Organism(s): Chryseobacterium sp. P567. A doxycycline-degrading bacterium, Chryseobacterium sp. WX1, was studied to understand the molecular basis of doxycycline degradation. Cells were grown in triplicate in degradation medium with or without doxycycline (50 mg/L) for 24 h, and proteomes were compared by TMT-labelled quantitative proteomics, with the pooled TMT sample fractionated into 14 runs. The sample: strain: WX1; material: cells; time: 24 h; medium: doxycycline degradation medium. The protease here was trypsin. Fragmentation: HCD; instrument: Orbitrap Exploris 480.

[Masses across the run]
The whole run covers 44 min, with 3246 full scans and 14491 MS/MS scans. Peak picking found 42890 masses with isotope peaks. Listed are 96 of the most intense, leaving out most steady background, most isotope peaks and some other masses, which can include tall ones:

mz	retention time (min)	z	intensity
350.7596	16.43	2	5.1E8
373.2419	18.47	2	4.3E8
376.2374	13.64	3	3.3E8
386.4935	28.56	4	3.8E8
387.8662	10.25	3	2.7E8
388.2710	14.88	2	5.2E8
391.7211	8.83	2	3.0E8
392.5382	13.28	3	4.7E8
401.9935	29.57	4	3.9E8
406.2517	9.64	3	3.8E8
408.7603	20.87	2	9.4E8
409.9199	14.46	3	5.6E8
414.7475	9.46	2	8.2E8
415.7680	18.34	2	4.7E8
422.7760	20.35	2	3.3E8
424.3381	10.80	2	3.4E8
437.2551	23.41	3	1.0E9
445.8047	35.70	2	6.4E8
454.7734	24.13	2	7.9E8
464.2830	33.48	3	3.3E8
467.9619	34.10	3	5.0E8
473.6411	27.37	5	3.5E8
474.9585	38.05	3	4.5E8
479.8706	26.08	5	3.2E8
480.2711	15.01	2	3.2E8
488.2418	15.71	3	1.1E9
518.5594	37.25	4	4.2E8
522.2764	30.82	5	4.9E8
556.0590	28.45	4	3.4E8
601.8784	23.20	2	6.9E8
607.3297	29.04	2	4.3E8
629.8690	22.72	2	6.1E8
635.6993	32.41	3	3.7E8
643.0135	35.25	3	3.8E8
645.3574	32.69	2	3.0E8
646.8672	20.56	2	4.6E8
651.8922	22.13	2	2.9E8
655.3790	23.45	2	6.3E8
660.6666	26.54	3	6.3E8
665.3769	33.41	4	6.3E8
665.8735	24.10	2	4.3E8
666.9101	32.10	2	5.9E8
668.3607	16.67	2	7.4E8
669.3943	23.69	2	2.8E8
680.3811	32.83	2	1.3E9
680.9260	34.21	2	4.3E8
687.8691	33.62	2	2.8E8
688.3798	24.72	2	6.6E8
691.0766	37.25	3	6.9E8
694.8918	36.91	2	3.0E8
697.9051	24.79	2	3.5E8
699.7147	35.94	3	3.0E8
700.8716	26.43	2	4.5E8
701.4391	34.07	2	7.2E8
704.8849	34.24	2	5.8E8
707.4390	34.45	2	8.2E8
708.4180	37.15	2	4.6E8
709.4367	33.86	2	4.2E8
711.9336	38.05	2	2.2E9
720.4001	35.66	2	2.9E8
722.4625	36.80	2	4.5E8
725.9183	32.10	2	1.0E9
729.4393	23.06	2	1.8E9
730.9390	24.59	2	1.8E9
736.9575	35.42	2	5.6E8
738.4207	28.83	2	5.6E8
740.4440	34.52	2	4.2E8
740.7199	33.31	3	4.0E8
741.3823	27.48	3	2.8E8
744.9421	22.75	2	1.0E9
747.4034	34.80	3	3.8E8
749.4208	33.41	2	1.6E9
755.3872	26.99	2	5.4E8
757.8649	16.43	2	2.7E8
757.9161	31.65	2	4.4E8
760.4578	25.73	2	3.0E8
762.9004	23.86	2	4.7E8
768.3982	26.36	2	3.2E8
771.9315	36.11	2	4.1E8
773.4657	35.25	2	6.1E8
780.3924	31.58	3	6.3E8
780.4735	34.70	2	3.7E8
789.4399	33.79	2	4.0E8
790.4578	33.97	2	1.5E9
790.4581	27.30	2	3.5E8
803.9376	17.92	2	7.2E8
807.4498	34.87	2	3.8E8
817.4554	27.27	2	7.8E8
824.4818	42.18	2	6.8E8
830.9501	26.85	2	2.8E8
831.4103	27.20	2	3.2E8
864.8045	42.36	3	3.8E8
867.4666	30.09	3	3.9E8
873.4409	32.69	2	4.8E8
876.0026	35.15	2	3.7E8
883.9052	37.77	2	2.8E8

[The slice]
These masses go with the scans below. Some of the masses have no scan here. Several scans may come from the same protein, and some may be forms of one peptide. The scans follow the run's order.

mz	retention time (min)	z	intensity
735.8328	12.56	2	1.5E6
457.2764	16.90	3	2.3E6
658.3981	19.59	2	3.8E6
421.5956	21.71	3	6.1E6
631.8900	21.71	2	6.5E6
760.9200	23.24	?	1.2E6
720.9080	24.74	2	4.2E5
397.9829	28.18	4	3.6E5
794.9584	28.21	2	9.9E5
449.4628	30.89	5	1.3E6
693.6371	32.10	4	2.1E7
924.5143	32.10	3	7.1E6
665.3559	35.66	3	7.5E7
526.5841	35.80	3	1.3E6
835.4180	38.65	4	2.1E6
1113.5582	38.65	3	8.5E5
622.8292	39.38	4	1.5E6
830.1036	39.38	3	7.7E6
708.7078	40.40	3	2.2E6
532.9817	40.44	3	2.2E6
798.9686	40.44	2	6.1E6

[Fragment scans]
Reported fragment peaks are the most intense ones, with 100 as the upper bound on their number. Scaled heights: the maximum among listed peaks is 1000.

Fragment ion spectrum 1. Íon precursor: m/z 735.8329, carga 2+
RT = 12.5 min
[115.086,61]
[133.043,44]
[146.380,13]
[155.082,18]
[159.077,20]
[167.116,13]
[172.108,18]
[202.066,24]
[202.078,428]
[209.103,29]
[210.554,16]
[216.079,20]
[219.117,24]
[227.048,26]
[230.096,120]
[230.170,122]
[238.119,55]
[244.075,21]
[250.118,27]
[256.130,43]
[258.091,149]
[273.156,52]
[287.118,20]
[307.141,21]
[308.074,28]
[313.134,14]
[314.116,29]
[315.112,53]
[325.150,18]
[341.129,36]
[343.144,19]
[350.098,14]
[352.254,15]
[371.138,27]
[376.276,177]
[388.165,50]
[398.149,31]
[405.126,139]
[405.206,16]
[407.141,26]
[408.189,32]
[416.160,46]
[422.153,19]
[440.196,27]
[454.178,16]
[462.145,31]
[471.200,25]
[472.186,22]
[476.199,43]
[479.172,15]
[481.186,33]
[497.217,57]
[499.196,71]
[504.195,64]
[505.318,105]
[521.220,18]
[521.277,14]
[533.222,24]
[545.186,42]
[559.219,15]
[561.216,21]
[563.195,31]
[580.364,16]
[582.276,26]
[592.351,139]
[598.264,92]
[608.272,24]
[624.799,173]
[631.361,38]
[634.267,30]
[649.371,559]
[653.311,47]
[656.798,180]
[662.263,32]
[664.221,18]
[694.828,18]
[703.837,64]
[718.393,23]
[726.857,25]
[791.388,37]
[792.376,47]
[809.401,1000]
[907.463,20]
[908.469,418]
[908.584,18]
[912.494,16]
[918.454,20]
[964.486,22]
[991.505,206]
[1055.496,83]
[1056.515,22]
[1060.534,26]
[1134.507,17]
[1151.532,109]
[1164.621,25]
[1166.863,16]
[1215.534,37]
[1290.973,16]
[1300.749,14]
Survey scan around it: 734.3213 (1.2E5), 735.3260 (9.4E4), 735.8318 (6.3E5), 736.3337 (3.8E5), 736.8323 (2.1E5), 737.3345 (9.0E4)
Assignments: y(1) 376.276; y(2) 505.318; y(3) 592.351; y(4) 649.371; y(5) 809.401; y(5)++ 405.206; y(6) 908.469; y(7) 1055.496; y(8) 1215.534; y(8)++ 608.272; y(9)++ 656.798; b(2) 159.077; b(3) 256.130; b(4) 416.160; b(5) 563.195; b(6) 662.263; y(4)-H2O 631.361; y(5)-H2O 791.388; y(5)-NH3 792.376; y(7)-CH4SO 991.505; y(8)-CH4SO 1151.532; y(9)-CH4SO++ 624.799; b(3)-H2O 238.119; b(4)-H2O 398.149; b(5)-CH4SO 499.196; b(5)-H2O 545.186; b(6)-CH4SO 598.264; a(4) 388.165; a(6) 634.267; p-CH4SO++ 703.837; int. GP 155.082; int. PC(cam)-CO 230.096; int. PC(cam) 258.091; int. C(cam)M(ox) 308.074; int. GPC(cam) 315.112; int. PC(cam)M(ox) 405.126; int. C(cam)M(ox)V 407.141; int. GPC(cam)M(ox) 462.145; int. PC(cam)M(ox)V 504.195; int. PC(cam)M(ox)VC(cam) 664.221; C(cam) immonium 133.043; cleaved tag 230.170
Suggested sequence: TGPC(cam)M(ox)VC(cam)GSEK(tmt) (0.99)

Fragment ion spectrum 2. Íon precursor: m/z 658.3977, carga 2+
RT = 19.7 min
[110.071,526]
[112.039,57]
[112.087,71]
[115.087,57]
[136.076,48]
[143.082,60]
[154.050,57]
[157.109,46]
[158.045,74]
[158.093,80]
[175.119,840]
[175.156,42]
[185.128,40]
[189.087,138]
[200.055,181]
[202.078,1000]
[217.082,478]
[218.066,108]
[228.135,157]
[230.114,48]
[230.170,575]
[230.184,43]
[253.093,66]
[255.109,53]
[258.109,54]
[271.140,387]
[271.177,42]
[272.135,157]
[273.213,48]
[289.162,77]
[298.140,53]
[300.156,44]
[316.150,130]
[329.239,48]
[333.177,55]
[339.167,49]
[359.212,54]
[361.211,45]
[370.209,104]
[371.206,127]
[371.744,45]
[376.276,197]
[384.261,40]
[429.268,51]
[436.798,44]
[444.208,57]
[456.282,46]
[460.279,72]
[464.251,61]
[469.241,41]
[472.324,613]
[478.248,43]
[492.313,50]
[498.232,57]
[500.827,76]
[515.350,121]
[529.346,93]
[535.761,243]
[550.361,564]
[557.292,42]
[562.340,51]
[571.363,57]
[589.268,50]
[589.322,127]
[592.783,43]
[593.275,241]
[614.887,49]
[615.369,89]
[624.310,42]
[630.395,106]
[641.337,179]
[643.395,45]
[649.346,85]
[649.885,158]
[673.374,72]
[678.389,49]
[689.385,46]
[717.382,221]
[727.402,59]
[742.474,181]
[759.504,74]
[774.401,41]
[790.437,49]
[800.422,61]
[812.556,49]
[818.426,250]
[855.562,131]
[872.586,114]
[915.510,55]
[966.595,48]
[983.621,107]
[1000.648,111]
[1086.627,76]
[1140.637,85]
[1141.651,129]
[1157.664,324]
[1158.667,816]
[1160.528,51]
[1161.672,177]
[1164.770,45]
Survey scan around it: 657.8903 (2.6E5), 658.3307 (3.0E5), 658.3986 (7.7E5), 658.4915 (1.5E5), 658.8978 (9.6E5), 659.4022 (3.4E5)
Assignments: y(1) 175.119; y(4) 759.504; y(5) 872.586; y(5)++ 436.798; y(6) 1000.648; y(6)++ 500.827; y(7)++ 550.361; y(8)++ 614.887; b(2) 217.082; b(3) 316.150; b(4) 444.208; b(5) 557.292; y(1)-H2O 157.109; y(1)-NH3 158.093; y(2)-NH3 515.350; y(4)-NH3 742.474; y(4)-NH3++ 371.744; y(5)-NH3 855.562; y(6)-NH3 983.621; y(6)-NH3++ 492.313; b(3)-H2O 298.140; b(8)-H2O++ 562.340; a(2) 189.087; p-NH3++ 649.885; R-NH3 immonium 112.087; cleaved tag 230.170
Suggested sequence: SEVQLNIK(tmt)R (0.99)

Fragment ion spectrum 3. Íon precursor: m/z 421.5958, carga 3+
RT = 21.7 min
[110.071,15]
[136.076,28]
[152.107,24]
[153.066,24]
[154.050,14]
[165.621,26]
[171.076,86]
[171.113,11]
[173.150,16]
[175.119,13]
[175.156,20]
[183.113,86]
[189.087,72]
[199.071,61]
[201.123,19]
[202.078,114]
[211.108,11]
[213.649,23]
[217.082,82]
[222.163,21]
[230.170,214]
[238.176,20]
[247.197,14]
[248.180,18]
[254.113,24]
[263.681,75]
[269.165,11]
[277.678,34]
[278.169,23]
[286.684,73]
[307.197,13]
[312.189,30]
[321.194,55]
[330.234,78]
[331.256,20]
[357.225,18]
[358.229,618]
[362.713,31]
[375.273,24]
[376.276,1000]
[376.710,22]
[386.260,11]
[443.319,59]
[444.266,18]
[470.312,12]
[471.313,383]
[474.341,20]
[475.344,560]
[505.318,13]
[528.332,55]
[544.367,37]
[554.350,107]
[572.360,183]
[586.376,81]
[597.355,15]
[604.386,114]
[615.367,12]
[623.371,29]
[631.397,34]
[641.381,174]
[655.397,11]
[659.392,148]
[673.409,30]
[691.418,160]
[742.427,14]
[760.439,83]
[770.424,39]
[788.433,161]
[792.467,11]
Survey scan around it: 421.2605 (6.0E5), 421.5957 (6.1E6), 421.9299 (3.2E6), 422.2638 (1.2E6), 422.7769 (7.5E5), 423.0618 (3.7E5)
Assignments: y(1) 376.276; y(2) 475.344; y(2)++ 238.176; y(3) 604.386; y(4) 691.418; y(5) 792.467; b(1) 358.229; b(2) 471.313; b(3) 572.360; b(4) 659.392; b(5) 788.433; y(3)-H2O 586.376; y(4)-H2O 673.409; b(3)-H2O 554.350; b(4)-H2O 641.381; b(5)-H2O 770.424; a(1) 330.234; a(2) 443.319; a(3) 544.367; a(4) 631.397; a(5) 760.439; int. TS-H2O 171.076; int. TS 189.087; int. SE-H2O 199.071; int. SE 217.082; cleaved tag 230.170
Suggested sequence: (tmt)-QLTSEVK(tmt) (0.99)

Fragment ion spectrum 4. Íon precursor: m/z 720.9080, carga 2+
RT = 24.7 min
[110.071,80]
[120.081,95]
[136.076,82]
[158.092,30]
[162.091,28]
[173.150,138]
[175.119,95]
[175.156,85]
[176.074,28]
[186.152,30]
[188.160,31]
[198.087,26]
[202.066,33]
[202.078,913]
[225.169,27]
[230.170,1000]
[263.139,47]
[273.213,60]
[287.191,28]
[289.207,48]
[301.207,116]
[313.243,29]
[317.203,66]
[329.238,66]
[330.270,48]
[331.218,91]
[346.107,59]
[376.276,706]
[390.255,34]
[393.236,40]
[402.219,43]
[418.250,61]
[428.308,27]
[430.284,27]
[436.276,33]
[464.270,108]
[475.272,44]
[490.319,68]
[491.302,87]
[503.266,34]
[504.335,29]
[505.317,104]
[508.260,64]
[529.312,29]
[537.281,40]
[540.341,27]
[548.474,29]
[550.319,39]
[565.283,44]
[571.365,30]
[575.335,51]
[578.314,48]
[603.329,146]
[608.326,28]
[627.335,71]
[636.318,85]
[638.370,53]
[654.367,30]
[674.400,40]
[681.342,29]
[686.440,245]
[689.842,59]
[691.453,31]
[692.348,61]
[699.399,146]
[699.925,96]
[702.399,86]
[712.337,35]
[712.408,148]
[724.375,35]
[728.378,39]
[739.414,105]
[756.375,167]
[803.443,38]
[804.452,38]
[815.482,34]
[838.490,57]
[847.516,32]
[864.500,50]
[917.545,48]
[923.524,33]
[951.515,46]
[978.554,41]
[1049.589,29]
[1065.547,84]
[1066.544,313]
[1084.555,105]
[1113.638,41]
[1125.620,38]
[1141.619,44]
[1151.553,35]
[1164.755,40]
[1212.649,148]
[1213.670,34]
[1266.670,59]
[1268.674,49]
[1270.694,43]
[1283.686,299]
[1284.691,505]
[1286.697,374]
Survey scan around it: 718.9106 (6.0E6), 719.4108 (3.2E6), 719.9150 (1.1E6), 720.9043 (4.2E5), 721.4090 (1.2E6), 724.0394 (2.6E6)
Assignments: y(1) 376.276; y(2) 491.302; y(3) 638.370; y(4) 739.414; y(5) 838.490; b(1) 317.203; b(2) 418.250; b(3) 475.272; b(4) 603.329; b(5) 702.399; b(6) 803.443; b(8) 1065.547; a(1) 289.207; a(2) 390.255; a(4) 575.335; a(5) 674.400; F immonium 120.081; cleaved tag 230.170; b(6) isotope 804.452
Suggested sequence: (tmt)-STGQVTFDK(tmt) (0.99)

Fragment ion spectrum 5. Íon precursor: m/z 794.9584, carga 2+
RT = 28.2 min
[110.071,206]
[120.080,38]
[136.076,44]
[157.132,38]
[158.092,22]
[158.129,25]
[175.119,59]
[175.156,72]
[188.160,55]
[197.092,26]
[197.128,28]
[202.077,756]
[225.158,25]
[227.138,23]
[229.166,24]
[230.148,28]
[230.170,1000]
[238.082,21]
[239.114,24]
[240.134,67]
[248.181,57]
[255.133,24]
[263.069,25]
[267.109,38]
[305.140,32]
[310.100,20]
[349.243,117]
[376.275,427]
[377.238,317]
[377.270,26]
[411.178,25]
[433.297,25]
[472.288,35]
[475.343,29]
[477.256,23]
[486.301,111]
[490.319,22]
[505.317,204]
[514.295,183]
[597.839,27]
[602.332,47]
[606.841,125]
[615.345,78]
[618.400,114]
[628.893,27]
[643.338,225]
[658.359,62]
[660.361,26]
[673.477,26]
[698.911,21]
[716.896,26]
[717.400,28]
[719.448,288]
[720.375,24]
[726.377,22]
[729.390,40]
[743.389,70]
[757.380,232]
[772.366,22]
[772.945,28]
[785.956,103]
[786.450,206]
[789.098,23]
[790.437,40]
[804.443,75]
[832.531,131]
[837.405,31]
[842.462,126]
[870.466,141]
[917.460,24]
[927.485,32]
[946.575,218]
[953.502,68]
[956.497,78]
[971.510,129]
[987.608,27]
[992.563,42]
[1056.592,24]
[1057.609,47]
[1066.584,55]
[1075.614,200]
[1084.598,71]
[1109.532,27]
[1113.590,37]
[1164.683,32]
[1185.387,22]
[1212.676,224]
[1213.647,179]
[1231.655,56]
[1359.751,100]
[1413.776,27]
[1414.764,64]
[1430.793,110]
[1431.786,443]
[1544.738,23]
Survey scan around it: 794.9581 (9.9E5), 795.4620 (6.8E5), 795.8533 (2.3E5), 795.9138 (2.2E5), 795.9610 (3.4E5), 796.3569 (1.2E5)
Assignments: y(1) 376.275; y(2) 505.317; y(3) 618.400; y(4) 719.448; y(5) 832.531; y(6) 946.575; y(7) 1075.614; y(8) 1212.676; y(8)++ 606.841; b(1) 377.238; b(2) 514.295; b(3) 643.338; b(4) 757.380; b(5) 870.466; b(6) 971.510; b(7) 1084.598; b(8) 1213.647; y(7)-H2O 1057.609; y(8)-H2O++ 597.839; b(6)-H2O 953.502; b(6)-H2O++ 477.256; b(7)-H2O 1066.584; a(1) 349.243; a(2) 486.301; a(3) 615.345; a(4) 729.390; p-H2O++ 785.956; p-NH3++ 786.450; int. HE-CO 239.114; int. HE 267.109; H immonium 110.071; F immonium 120.080; cleaved tag 230.170
Suggested sequence: (tmt)-FHENLTIEK(tmt) (0.99)

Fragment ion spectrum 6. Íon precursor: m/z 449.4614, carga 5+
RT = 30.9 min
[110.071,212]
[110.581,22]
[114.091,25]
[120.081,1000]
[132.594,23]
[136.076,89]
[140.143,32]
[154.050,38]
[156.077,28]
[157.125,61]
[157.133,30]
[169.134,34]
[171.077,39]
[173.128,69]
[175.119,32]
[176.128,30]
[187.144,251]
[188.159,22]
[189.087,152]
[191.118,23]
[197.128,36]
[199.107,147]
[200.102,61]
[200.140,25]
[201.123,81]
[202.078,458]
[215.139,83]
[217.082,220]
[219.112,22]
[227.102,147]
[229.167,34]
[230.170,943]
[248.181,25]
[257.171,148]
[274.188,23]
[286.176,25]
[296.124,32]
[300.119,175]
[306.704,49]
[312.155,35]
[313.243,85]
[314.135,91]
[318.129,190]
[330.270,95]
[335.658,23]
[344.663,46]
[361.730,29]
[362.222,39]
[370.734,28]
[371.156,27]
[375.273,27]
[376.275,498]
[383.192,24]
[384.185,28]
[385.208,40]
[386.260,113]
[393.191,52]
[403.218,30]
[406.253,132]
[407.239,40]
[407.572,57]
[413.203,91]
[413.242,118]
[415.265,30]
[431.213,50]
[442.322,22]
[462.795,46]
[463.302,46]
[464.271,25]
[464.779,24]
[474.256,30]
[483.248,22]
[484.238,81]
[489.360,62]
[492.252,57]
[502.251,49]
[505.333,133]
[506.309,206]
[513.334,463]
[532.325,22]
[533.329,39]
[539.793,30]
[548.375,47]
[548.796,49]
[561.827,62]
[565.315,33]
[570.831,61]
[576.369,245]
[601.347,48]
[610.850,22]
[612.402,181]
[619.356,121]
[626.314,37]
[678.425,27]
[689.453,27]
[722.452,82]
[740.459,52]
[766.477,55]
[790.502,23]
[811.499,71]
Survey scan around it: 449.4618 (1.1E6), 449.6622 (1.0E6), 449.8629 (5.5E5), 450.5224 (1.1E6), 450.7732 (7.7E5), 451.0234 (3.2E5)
Assignments: y(1) 376.275; y(2) 513.334; y(2)++ 257.171; y(3) 612.402; y(3)++ 306.704; y(4) 740.459; y(4)++ 370.734; y(5) 811.499; y(5)++ 406.253; y(6)++ 462.795; y(7)++ 506.309; y(8)++ 570.831; y(9)++ 619.356; y(9)+++ 413.242; y(10)+++ 532.325; b(2) 217.082; b(3) 318.129; b(4) 431.213; b(5) 502.251; y(4)-H2O 722.452; y(4)-NH3++ 362.222; y(8)-H2O++ 561.827; y(9)-NH3++ 610.850; b(3)-H2O 300.119; b(4)-H2O 413.203; b(5)-H2O 484.238; a(2) 189.087; a(4) 403.218; a(5) 474.256; int. SL-CO 173.128; int. TI-CO 187.144; int. AF-CO 191.118; int. TI-H2O 197.128; int. PE-CO 199.107; int. AQ 200.102; int. SL 201.123; int. TI 215.139; int. AF 219.112; int. PE 227.102; int. TIA 286.176; int. PES-H2O 296.124; int. PES 314.135; int. FK(tmt) 505.333; int. AFK(tmt) 576.369; int. PESLAQ 626.314; int. IAFK(tmt) 689.453; H immonium 110.071; F immonium 120.081; cleaved tag 230.170
Suggested sequence: SETIAFK(tmt)PESLAQVHK(tmt) (0.99)

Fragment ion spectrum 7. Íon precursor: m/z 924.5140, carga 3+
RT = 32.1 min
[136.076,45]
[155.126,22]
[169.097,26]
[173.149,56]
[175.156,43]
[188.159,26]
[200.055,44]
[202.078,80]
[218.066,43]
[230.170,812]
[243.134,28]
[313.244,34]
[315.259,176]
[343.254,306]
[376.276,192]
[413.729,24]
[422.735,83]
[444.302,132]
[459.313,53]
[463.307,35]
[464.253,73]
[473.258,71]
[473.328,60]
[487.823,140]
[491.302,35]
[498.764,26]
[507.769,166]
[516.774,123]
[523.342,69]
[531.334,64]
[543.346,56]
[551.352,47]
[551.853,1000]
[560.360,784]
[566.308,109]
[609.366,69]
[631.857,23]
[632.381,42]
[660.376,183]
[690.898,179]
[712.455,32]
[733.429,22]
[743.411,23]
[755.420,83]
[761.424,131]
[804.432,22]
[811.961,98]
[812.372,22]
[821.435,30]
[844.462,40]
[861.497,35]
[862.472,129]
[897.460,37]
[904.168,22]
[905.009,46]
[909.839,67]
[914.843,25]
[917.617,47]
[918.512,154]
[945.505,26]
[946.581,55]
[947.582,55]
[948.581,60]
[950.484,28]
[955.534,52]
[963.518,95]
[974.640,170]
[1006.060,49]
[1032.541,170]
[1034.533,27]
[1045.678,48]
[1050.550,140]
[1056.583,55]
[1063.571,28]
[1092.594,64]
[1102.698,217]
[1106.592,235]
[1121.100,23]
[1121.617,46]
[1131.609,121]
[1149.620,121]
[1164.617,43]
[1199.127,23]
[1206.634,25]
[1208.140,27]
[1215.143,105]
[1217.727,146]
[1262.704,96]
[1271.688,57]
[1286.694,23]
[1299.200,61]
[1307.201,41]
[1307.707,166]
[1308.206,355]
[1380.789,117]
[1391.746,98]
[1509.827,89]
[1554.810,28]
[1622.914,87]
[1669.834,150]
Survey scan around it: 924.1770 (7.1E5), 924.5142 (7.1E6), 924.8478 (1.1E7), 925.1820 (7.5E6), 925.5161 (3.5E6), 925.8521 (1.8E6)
Assignments: y(1) 376.276; y(2) 463.307; y(3) 560.360; y(4) 917.617; y(4)++ 459.313; y(5) 974.640; y(5)++ 487.823; y(6) 1045.678; y(6)++ 523.342; y(7) 1102.698; y(7)++ 551.853; y(8) 1217.727; y(8)++ 609.366; y(9) 1380.789; y(9)++ 690.898; y(10) 1509.827; y(10)++ 755.420; y(11) 1622.914; y(11)++ 811.961; y(12)++ 861.497; y(13)++ 905.009; y(14)++ 955.534; y(15)++ 1006.060; y(16)++ 1056.583; y(17)++ 1121.100; y(18)++ 1164.617; y(19)++ 1215.143; b(1) 343.254; b(2) 444.302; b(3) 531.334; b(4) 660.376; b(5) 761.424; b(6) 862.472; b(7) 963.518; b(8) 1050.550; b(9) 1149.620; b(10) 1262.704; b(11) 1391.746; b(12) 1554.810; b(13) 1669.834; b(17)++ 1106.592; y(19)-NH3++ 1206.634; b(5)-H2O 743.411; b(6)-H2O 844.462; b(7)-H2O 945.505; b(8)-H2O 1032.541; b(9)-H2O 1131.609; a(1) 315.259; a(4) 632.381; a(5) 733.429; p-H2O+++ 918.512; int. LE 243.134; int. GAGK(tmt) 543.346; Y immonium 136.076; cleaved tag 230.170
Suggested sequence: (tmt)-ITSETTTSVLEYDGAGK(tmt)PSK(tmt) (0.99)

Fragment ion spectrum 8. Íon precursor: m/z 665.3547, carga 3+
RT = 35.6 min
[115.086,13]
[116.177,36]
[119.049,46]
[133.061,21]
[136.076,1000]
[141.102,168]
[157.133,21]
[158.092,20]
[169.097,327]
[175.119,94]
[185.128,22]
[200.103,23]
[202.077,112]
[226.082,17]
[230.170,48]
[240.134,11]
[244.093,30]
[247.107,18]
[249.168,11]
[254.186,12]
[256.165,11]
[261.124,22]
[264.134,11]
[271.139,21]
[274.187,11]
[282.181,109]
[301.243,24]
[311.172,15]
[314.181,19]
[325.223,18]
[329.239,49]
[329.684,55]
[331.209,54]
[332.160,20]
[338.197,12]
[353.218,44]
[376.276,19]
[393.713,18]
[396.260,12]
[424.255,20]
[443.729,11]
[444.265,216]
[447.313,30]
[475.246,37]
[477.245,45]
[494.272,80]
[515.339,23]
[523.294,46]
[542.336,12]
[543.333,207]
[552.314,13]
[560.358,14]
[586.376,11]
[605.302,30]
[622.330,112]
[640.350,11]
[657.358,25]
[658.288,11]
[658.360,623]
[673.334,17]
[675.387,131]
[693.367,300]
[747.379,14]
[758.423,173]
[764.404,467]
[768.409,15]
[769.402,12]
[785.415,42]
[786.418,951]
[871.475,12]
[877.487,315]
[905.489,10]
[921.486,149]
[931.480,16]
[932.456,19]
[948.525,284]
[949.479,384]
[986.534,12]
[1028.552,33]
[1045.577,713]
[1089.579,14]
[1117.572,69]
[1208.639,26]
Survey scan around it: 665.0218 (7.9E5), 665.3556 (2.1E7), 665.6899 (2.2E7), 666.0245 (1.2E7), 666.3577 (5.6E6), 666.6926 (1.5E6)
Assignments: y(1) 175.119; y(2) 274.187; y(3) 331.209; y(4) 494.272; y(5) 622.330; y(6) 693.367; y(7) 764.404; y(8) 877.487; y(9) 948.525; y(10) 1045.577; y(10)++ 523.294; y(11) 1208.639; b(1) 329.239; b(2) 444.265; b(3) 543.333; b(4) 658.360; b(5) 786.418; b(6) 949.479; b(8) 1117.572; y(1)-NH3 158.092; y(3)-NH3 314.181; y(4)-NH3 477.245; y(5)-NH3 605.302; y(7)-NH3 747.379; y(10)-NH3 1028.552; b(4)-H2O 640.350; b(5)-H2O 768.409; b(6)-H2O 931.480; b(6)-NH3 932.456; a(1) 301.243; a(3) 515.339; a(5) 758.423; a(6) 921.486; a(8) 1089.579; int. PA-CO 141.102; int. AI-CO 157.133; int. PA 169.097; int. AI 185.128; int. AQ 200.103; int. DQ 244.093; int. AIA 256.165; int. YP 261.124; int. AAQ 271.139; int. PAI 282.181; int. YPA 332.160; int. PAIA 353.218; int. PAIAA 424.255; int. PAIAAQ 552.314; Y immonium 136.076; cleaved tag 230.170
Suggested sequence: (tmt)-VDVDQYPAIAAQYGVR (0.50) or (tmt)-VDVDQYPALAAQYGVR (0.50)

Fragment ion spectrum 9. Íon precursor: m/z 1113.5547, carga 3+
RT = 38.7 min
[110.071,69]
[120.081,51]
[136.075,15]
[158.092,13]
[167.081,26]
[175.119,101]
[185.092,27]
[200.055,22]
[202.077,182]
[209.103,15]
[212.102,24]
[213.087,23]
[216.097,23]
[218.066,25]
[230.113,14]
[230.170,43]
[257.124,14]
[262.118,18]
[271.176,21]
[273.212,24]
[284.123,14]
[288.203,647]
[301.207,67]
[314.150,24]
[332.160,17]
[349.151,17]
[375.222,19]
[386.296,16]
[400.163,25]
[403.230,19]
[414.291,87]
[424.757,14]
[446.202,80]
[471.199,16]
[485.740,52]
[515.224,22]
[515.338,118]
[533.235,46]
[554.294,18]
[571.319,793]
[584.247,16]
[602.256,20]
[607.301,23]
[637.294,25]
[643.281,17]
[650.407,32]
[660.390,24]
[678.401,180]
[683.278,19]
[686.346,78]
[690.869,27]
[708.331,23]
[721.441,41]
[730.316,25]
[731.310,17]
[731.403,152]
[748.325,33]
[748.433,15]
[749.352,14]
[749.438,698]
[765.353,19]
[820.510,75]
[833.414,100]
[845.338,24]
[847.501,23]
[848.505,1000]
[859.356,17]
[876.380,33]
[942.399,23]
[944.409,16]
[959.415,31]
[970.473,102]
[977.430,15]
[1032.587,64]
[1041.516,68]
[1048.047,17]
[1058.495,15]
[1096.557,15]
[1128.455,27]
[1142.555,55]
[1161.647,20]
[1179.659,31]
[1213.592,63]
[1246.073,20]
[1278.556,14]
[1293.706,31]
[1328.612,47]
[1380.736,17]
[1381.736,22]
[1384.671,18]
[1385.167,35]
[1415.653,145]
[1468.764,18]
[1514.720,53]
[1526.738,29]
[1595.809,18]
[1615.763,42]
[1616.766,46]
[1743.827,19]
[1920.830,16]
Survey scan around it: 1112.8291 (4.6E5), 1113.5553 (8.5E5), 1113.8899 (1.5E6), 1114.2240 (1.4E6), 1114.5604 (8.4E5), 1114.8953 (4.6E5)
Assignments: y(1) 175.119; y(2) 288.203; y(3) 403.230; y(5) 571.319; y(6) 686.346; y(7) 833.414; y(8) 970.473; y(8)++ 485.740; y(9) 1041.516; y(10) 1142.555; y(11) 1213.592; y(11)++ 607.301; y(12) 1328.612; y(13) 1415.653; y(13)++ 708.331; y(14) 1514.720; y(15) 1615.763; y(16) 1743.827; y(23)++ 1246.073; b(1) 301.207; b(2) 414.291; b(3) 515.338; b(4) 678.401; b(5) 749.438; b(6) 848.505; b(8) 1032.587; b(9) 1179.659; b(10) 1293.706; b(11) 1380.736; b(24)++ 1384.671; y(1)-NH3 158.092; y(2)-NH3 271.176; y(5)-NH3 554.294; y(14)-NH3++ 749.352; b(4)-H2O 660.390; b(9)-H2O 1161.647; a(1) 273.212; a(2) 386.296; a(4) 650.407; a(5) 721.441; a(6) 820.510; int. PS-H2O 167.081; int. PS 185.092; int. AH 209.103; int. QT-H2O 212.102; int. DP 213.087; int. SQ 216.097; int. QT 230.113; int. QQ 257.124; int. FN 262.118; int. DPA 284.123; int. PSF-H2O 314.150; int. PSF 332.160; int. SFN 349.151; int. HFD 400.163; int. PSFN 446.202; int. AHFD 471.199; int. PSFNS 533.235; H immonium 110.071; F immonium 120.081; Y immonium 136.075; cleaved tag 230.170; b(11) isotope 1381.736; b(24)++ isotope 1385.167; y(15) isotope 1616.766
Suggested sequence: (tmt)-ALTYAVPSFNSSQQTVSDATAHFDPADLR (0.99)

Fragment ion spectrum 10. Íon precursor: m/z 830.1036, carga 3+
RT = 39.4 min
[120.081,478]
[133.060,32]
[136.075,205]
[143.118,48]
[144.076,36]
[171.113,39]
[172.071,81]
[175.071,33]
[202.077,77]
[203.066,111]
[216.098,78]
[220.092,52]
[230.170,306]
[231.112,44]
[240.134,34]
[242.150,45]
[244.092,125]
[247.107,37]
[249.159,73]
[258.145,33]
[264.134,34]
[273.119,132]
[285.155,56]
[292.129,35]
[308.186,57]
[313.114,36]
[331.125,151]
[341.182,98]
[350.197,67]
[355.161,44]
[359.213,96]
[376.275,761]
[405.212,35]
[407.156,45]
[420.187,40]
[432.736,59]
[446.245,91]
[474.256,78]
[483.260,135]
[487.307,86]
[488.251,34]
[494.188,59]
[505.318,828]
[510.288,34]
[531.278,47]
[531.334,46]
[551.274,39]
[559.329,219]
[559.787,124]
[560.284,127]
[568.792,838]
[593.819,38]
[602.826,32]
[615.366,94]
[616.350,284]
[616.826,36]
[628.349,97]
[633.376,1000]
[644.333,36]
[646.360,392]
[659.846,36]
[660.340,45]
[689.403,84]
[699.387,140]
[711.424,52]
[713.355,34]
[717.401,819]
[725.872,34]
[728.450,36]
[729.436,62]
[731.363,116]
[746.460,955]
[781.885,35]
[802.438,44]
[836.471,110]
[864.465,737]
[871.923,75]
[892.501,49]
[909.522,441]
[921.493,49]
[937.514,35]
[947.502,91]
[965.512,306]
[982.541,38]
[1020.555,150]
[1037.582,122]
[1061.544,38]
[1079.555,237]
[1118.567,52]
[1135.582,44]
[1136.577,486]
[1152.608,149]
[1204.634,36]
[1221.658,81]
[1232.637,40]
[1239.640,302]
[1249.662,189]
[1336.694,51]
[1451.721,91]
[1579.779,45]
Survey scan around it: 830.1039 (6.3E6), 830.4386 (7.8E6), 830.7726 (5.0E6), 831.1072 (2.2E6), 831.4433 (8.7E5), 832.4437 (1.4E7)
Assignments: y(1) 376.275; y(2) 505.318; y(3) 633.376; y(4) 746.460; y(5) 909.522; y(6) 1037.582; y(7) 1152.608; y(8) 1239.640; b(1) 359.213; b(2) 446.245; b(3) 559.329; b(4) 646.360; b(5) 717.401; b(6) 864.465; b(7) 965.512; b(8) 1079.555; b(9) 1136.577; b(10) 1249.662; b(11) 1336.694; b(12) 1451.721; b(13) 1579.779; y(2)-H2O 487.307; y(3)-H2O 615.366; y(3)-NH3 616.350; y(3)-H2O++ 308.186; y(4)-H2O 728.450; y(4)-NH3 729.436; y(5)-NH3 892.501; y(6)-NH3 1020.555; y(6)-H2O++ 510.288; y(7)-NH3 1135.582; b(4)-H2O 628.349; b(5)-H2O 699.387; b(7)-H2O 947.502; b(8)-H2O 1061.544; b(9)-H2O 1118.567; b(10)-NH3 1232.637; a(3) 531.334; a(5) 689.403; a(6) 836.471; a(7) 937.514; a(10) 1221.658; int. GL-CO 143.118; int. NG-CO 144.076; int. GL 171.113; int. NG 172.071; int. SD-CO 175.071; int. SD 203.066; int. TN 216.098; int. GLS-H2O 240.134; int. LQ 242.150; int. DQ 244.092; int. GLS 258.145; int. QY-CO 264.134; int. TNG 273.119; int. NGL 285.155; int. QY 292.129; int. SDQ-H2O 313.114; int. SDQ 331.125; int. QYL 405.212; int. DQY 407.156; int. FTNG 420.187; int. SDQY 494.188; F immonium 120.081; Y immonium 136.075; cleaved tag 230.170
Suggested sequence: (tmt)-ESLSAFTNGLSDQYLQEK(tmt) (0.99)

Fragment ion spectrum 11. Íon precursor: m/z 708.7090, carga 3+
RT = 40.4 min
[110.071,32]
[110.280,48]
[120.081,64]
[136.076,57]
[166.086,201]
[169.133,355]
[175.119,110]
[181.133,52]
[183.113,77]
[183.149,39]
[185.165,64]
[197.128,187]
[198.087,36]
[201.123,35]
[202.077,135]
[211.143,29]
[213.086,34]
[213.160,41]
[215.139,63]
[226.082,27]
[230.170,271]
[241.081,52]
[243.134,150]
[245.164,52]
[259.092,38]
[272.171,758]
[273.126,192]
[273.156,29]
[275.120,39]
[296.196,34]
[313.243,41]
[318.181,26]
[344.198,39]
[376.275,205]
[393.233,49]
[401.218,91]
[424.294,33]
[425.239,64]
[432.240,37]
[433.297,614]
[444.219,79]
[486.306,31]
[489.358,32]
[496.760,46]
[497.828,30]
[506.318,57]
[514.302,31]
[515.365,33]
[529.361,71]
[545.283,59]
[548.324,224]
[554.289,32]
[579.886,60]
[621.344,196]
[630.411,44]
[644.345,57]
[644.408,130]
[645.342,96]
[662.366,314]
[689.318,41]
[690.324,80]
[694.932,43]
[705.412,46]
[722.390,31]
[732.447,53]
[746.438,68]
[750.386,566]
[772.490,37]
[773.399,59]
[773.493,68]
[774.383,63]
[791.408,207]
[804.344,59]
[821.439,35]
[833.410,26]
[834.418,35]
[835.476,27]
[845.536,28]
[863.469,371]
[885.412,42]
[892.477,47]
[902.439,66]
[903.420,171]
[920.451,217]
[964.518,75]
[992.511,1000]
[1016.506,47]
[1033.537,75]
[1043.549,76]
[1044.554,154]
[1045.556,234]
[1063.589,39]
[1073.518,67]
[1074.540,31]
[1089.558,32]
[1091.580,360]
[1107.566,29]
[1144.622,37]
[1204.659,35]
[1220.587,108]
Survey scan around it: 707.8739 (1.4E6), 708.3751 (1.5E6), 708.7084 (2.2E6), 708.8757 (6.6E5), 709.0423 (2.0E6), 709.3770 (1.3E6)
Assignments: y(1) 376.275; y(2) 433.297; y(3) 548.324; y(4) 662.366; y(5) 791.408; y(6) 920.451; y(7) 1033.537; b(1) 393.233; b(2) 506.318; b(3) 621.344; b(4) 750.386; b(5) 863.469; b(6) 992.511; b(7) 1091.580; b(8) 1204.659; y(4)-NH3 645.342; y(5)-H2O 773.399; y(5)-NH3 774.383; y(6)-H2O 902.439; y(6)-NH3 903.420; y(7)-NH3 1016.506; a(4) 722.390; a(5) 835.476; a(6) 964.518; a(7) 1063.589; int. VI-CO 185.165; int. VI 213.160; int. EL-CO 215.139; int. EE-H2O 241.081; int. EL 243.134; int. EE 259.092; Y immonium 136.076; cleaved tag 230.170
Suggested sequence: (tmt)-YLDELEVIEENDGK(tmt) (0.99)

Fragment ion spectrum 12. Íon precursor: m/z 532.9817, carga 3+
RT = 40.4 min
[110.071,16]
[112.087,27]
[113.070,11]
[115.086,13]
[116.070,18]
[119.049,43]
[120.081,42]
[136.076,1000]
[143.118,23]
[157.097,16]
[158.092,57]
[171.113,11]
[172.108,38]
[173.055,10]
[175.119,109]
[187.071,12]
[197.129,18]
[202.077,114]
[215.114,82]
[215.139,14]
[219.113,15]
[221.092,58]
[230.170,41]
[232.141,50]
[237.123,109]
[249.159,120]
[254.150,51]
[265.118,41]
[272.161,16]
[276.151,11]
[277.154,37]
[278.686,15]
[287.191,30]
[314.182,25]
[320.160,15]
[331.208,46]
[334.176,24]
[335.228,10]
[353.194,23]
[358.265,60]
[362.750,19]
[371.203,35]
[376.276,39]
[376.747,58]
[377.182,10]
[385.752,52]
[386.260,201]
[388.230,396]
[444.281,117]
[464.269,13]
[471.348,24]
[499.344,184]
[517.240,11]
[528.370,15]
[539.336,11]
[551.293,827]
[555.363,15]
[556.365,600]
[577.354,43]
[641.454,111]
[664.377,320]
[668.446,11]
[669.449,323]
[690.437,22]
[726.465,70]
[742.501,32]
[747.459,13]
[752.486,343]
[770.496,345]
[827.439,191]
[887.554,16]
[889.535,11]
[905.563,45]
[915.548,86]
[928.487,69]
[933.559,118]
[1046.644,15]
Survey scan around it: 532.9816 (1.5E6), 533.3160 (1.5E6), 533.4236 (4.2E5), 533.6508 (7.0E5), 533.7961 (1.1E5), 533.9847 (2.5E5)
Assignments: y(1) 175.119; y(2) 232.141; y(3) 331.208; y(4) 388.230; y(5) 551.293; y(5)++ 276.151; y(6) 664.377; y(7) 827.439; y(8) 928.487; b(1) 287.191; b(2) 386.260; b(3) 499.344; b(4) 556.365; b(5) 669.449; b(6) 770.496; b(7) 933.559; b(8) 1046.644; y(1)-NH3 158.092; y(2)-NH3 215.114; y(3)-NH3 314.182; y(4)-NH3 371.203; b(6)-H2O 752.486; b(7)-H2O 915.548; a(2) 358.265; a(3) 471.348; a(4) 528.370; a(5) 641.454; a(6) 742.501; a(7) 905.563; int. IG-CO 143.118; int. GV 157.097; int. IG 171.113; int. LT-H2O 197.129; int. LT 215.139; int. YG 221.092; int. TY-CO 237.123; int. YI-CO 249.159; int. GLT-H2O 254.150; int. TY 265.118; int. GLT 272.161; int. YI 277.154; int. YGV 320.160; int. IYG 334.176; int. YGVG 377.182; R-NH3 immonium 112.087; Y immonium 136.076; cleaved tag 230.170
Suggested sequence: (tmt)-GVIGLTYIYGVGR (0.99)

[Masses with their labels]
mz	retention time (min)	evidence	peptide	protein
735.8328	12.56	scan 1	TGPC(cam)M(ox)VC(cam)GSEK(tmt)	NAD(P)H-dependent oxidoreductase subunit E (A0A411DPP5)
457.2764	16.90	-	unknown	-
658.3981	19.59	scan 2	SEVQLNIK(tmt)R	rpsM
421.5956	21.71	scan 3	(tmt)-QLTSEVK(tmt)	Phosphoribosyl-ATP pyrophosphatase (A0A3G5Z4B4)
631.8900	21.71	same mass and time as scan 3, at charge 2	(tmt)-QLTSEVK(tmt)	Phosphoribosyl-ATP pyrophosphatase (A0A3G5Z4B4)
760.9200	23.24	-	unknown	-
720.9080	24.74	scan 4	(tmt)-STGQVTFDK(tmt)	TonB-dependent receptor (A0A411DJK7)
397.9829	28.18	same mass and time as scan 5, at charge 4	(tmt)-FHENLTIEK(tmt)	NAD(P)H-dependent oxidoreductase subunit E (A0A411DPP5)
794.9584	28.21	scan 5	(tmt)-FHENLTIEK(tmt)	NAD(P)H-dependent oxidoreductase subunit E (A0A411DPP5)
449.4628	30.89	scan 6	SETIAFK(tmt)PESLAQVHK(tmt)	NAD(P)H-dependent oxidoreductase subunit E (A0A411DPP5)
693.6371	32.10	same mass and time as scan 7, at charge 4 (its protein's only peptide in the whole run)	(tmt)-ITSETTTSVLEYDGAGK(tmt)PSK(tmt)	DUF4595 domain-containing protein (A0A411DIX2) (rests on one peptide)
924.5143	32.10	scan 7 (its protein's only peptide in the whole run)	(tmt)-ITSETTTSVLEYDGAGK(tmt)PSK(tmt)	DUF4595 domain-containing protein (A0A411DIX2) (rests on one peptide)
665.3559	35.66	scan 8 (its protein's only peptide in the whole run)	(tmt)-VDVDQYPAIAAQYGVR (I or L uncertain)	Thioredoxin (A0AAD0YTS6) (rests on one peptide)
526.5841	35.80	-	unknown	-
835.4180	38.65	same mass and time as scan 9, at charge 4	(tmt)-ALTYAVPSFNSSQQTVSDATAHFDPADLR	TonB-dependent receptor (A0A411DJK7)
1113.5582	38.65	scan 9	(tmt)-ALTYAVPSFNSSQQTVSDATAHFDPADLR	TonB-dependent receptor (A0A411DJK7)
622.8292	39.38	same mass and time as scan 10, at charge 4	(tmt)-ESLSAFTNGLSDQYLQEK(tmt)	Phosphoribosyl-ATP pyrophosphatase (A0A3G5Z4B4)
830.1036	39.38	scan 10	(tmt)-ESLSAFTNGLSDQYLQEK(tmt)	Phosphoribosyl-ATP pyrophosphatase (A0A3G5Z4B4)
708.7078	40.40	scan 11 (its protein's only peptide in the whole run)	(tmt)-YLDELEVIEENDGK(tmt)	DNA topoisomerase IB (A0A411DJ05) (rests on one peptide)
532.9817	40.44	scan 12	(tmt)-GVIGLTYIYGVGR	rpsM
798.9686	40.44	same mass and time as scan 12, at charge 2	(tmt)-GVIGLTYIYGVGR	rpsM

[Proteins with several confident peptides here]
- Scans 1, 5 and 6: 3 peptides of NAD(P)H-dependent oxidoreductase subunit E (EU348_14195, A0A411DPP5, Chryseobacterium indologenes). These scans cover residues 2-17, 90-100 and 145-153 of its 169 residues.
- Scans 2 and 12: 2 peptides of Small ribosomal subunit protein uS13 (rpsM, A0A0N0IVD8, Chryseobacterium indologenes). These scans cover residues 15-27 and 72-80 of its 125 residues.
- Scans 3 and 10: 2 peptides of Phosphoribosyl-ATP pyrophosphatase (EG352_02275, A0A3G5Z4B4, Chryseobacterium indologenes). These scans cover residues 36-53 and 72-78 of its 166 residues.
- Scans 4 and 9: 2 peptides of TonB-dependent receptor (EU348_04870, A0A411DJK7, Chryseobacterium indologenes). These scans cover residues 65-102 of its 806 residues.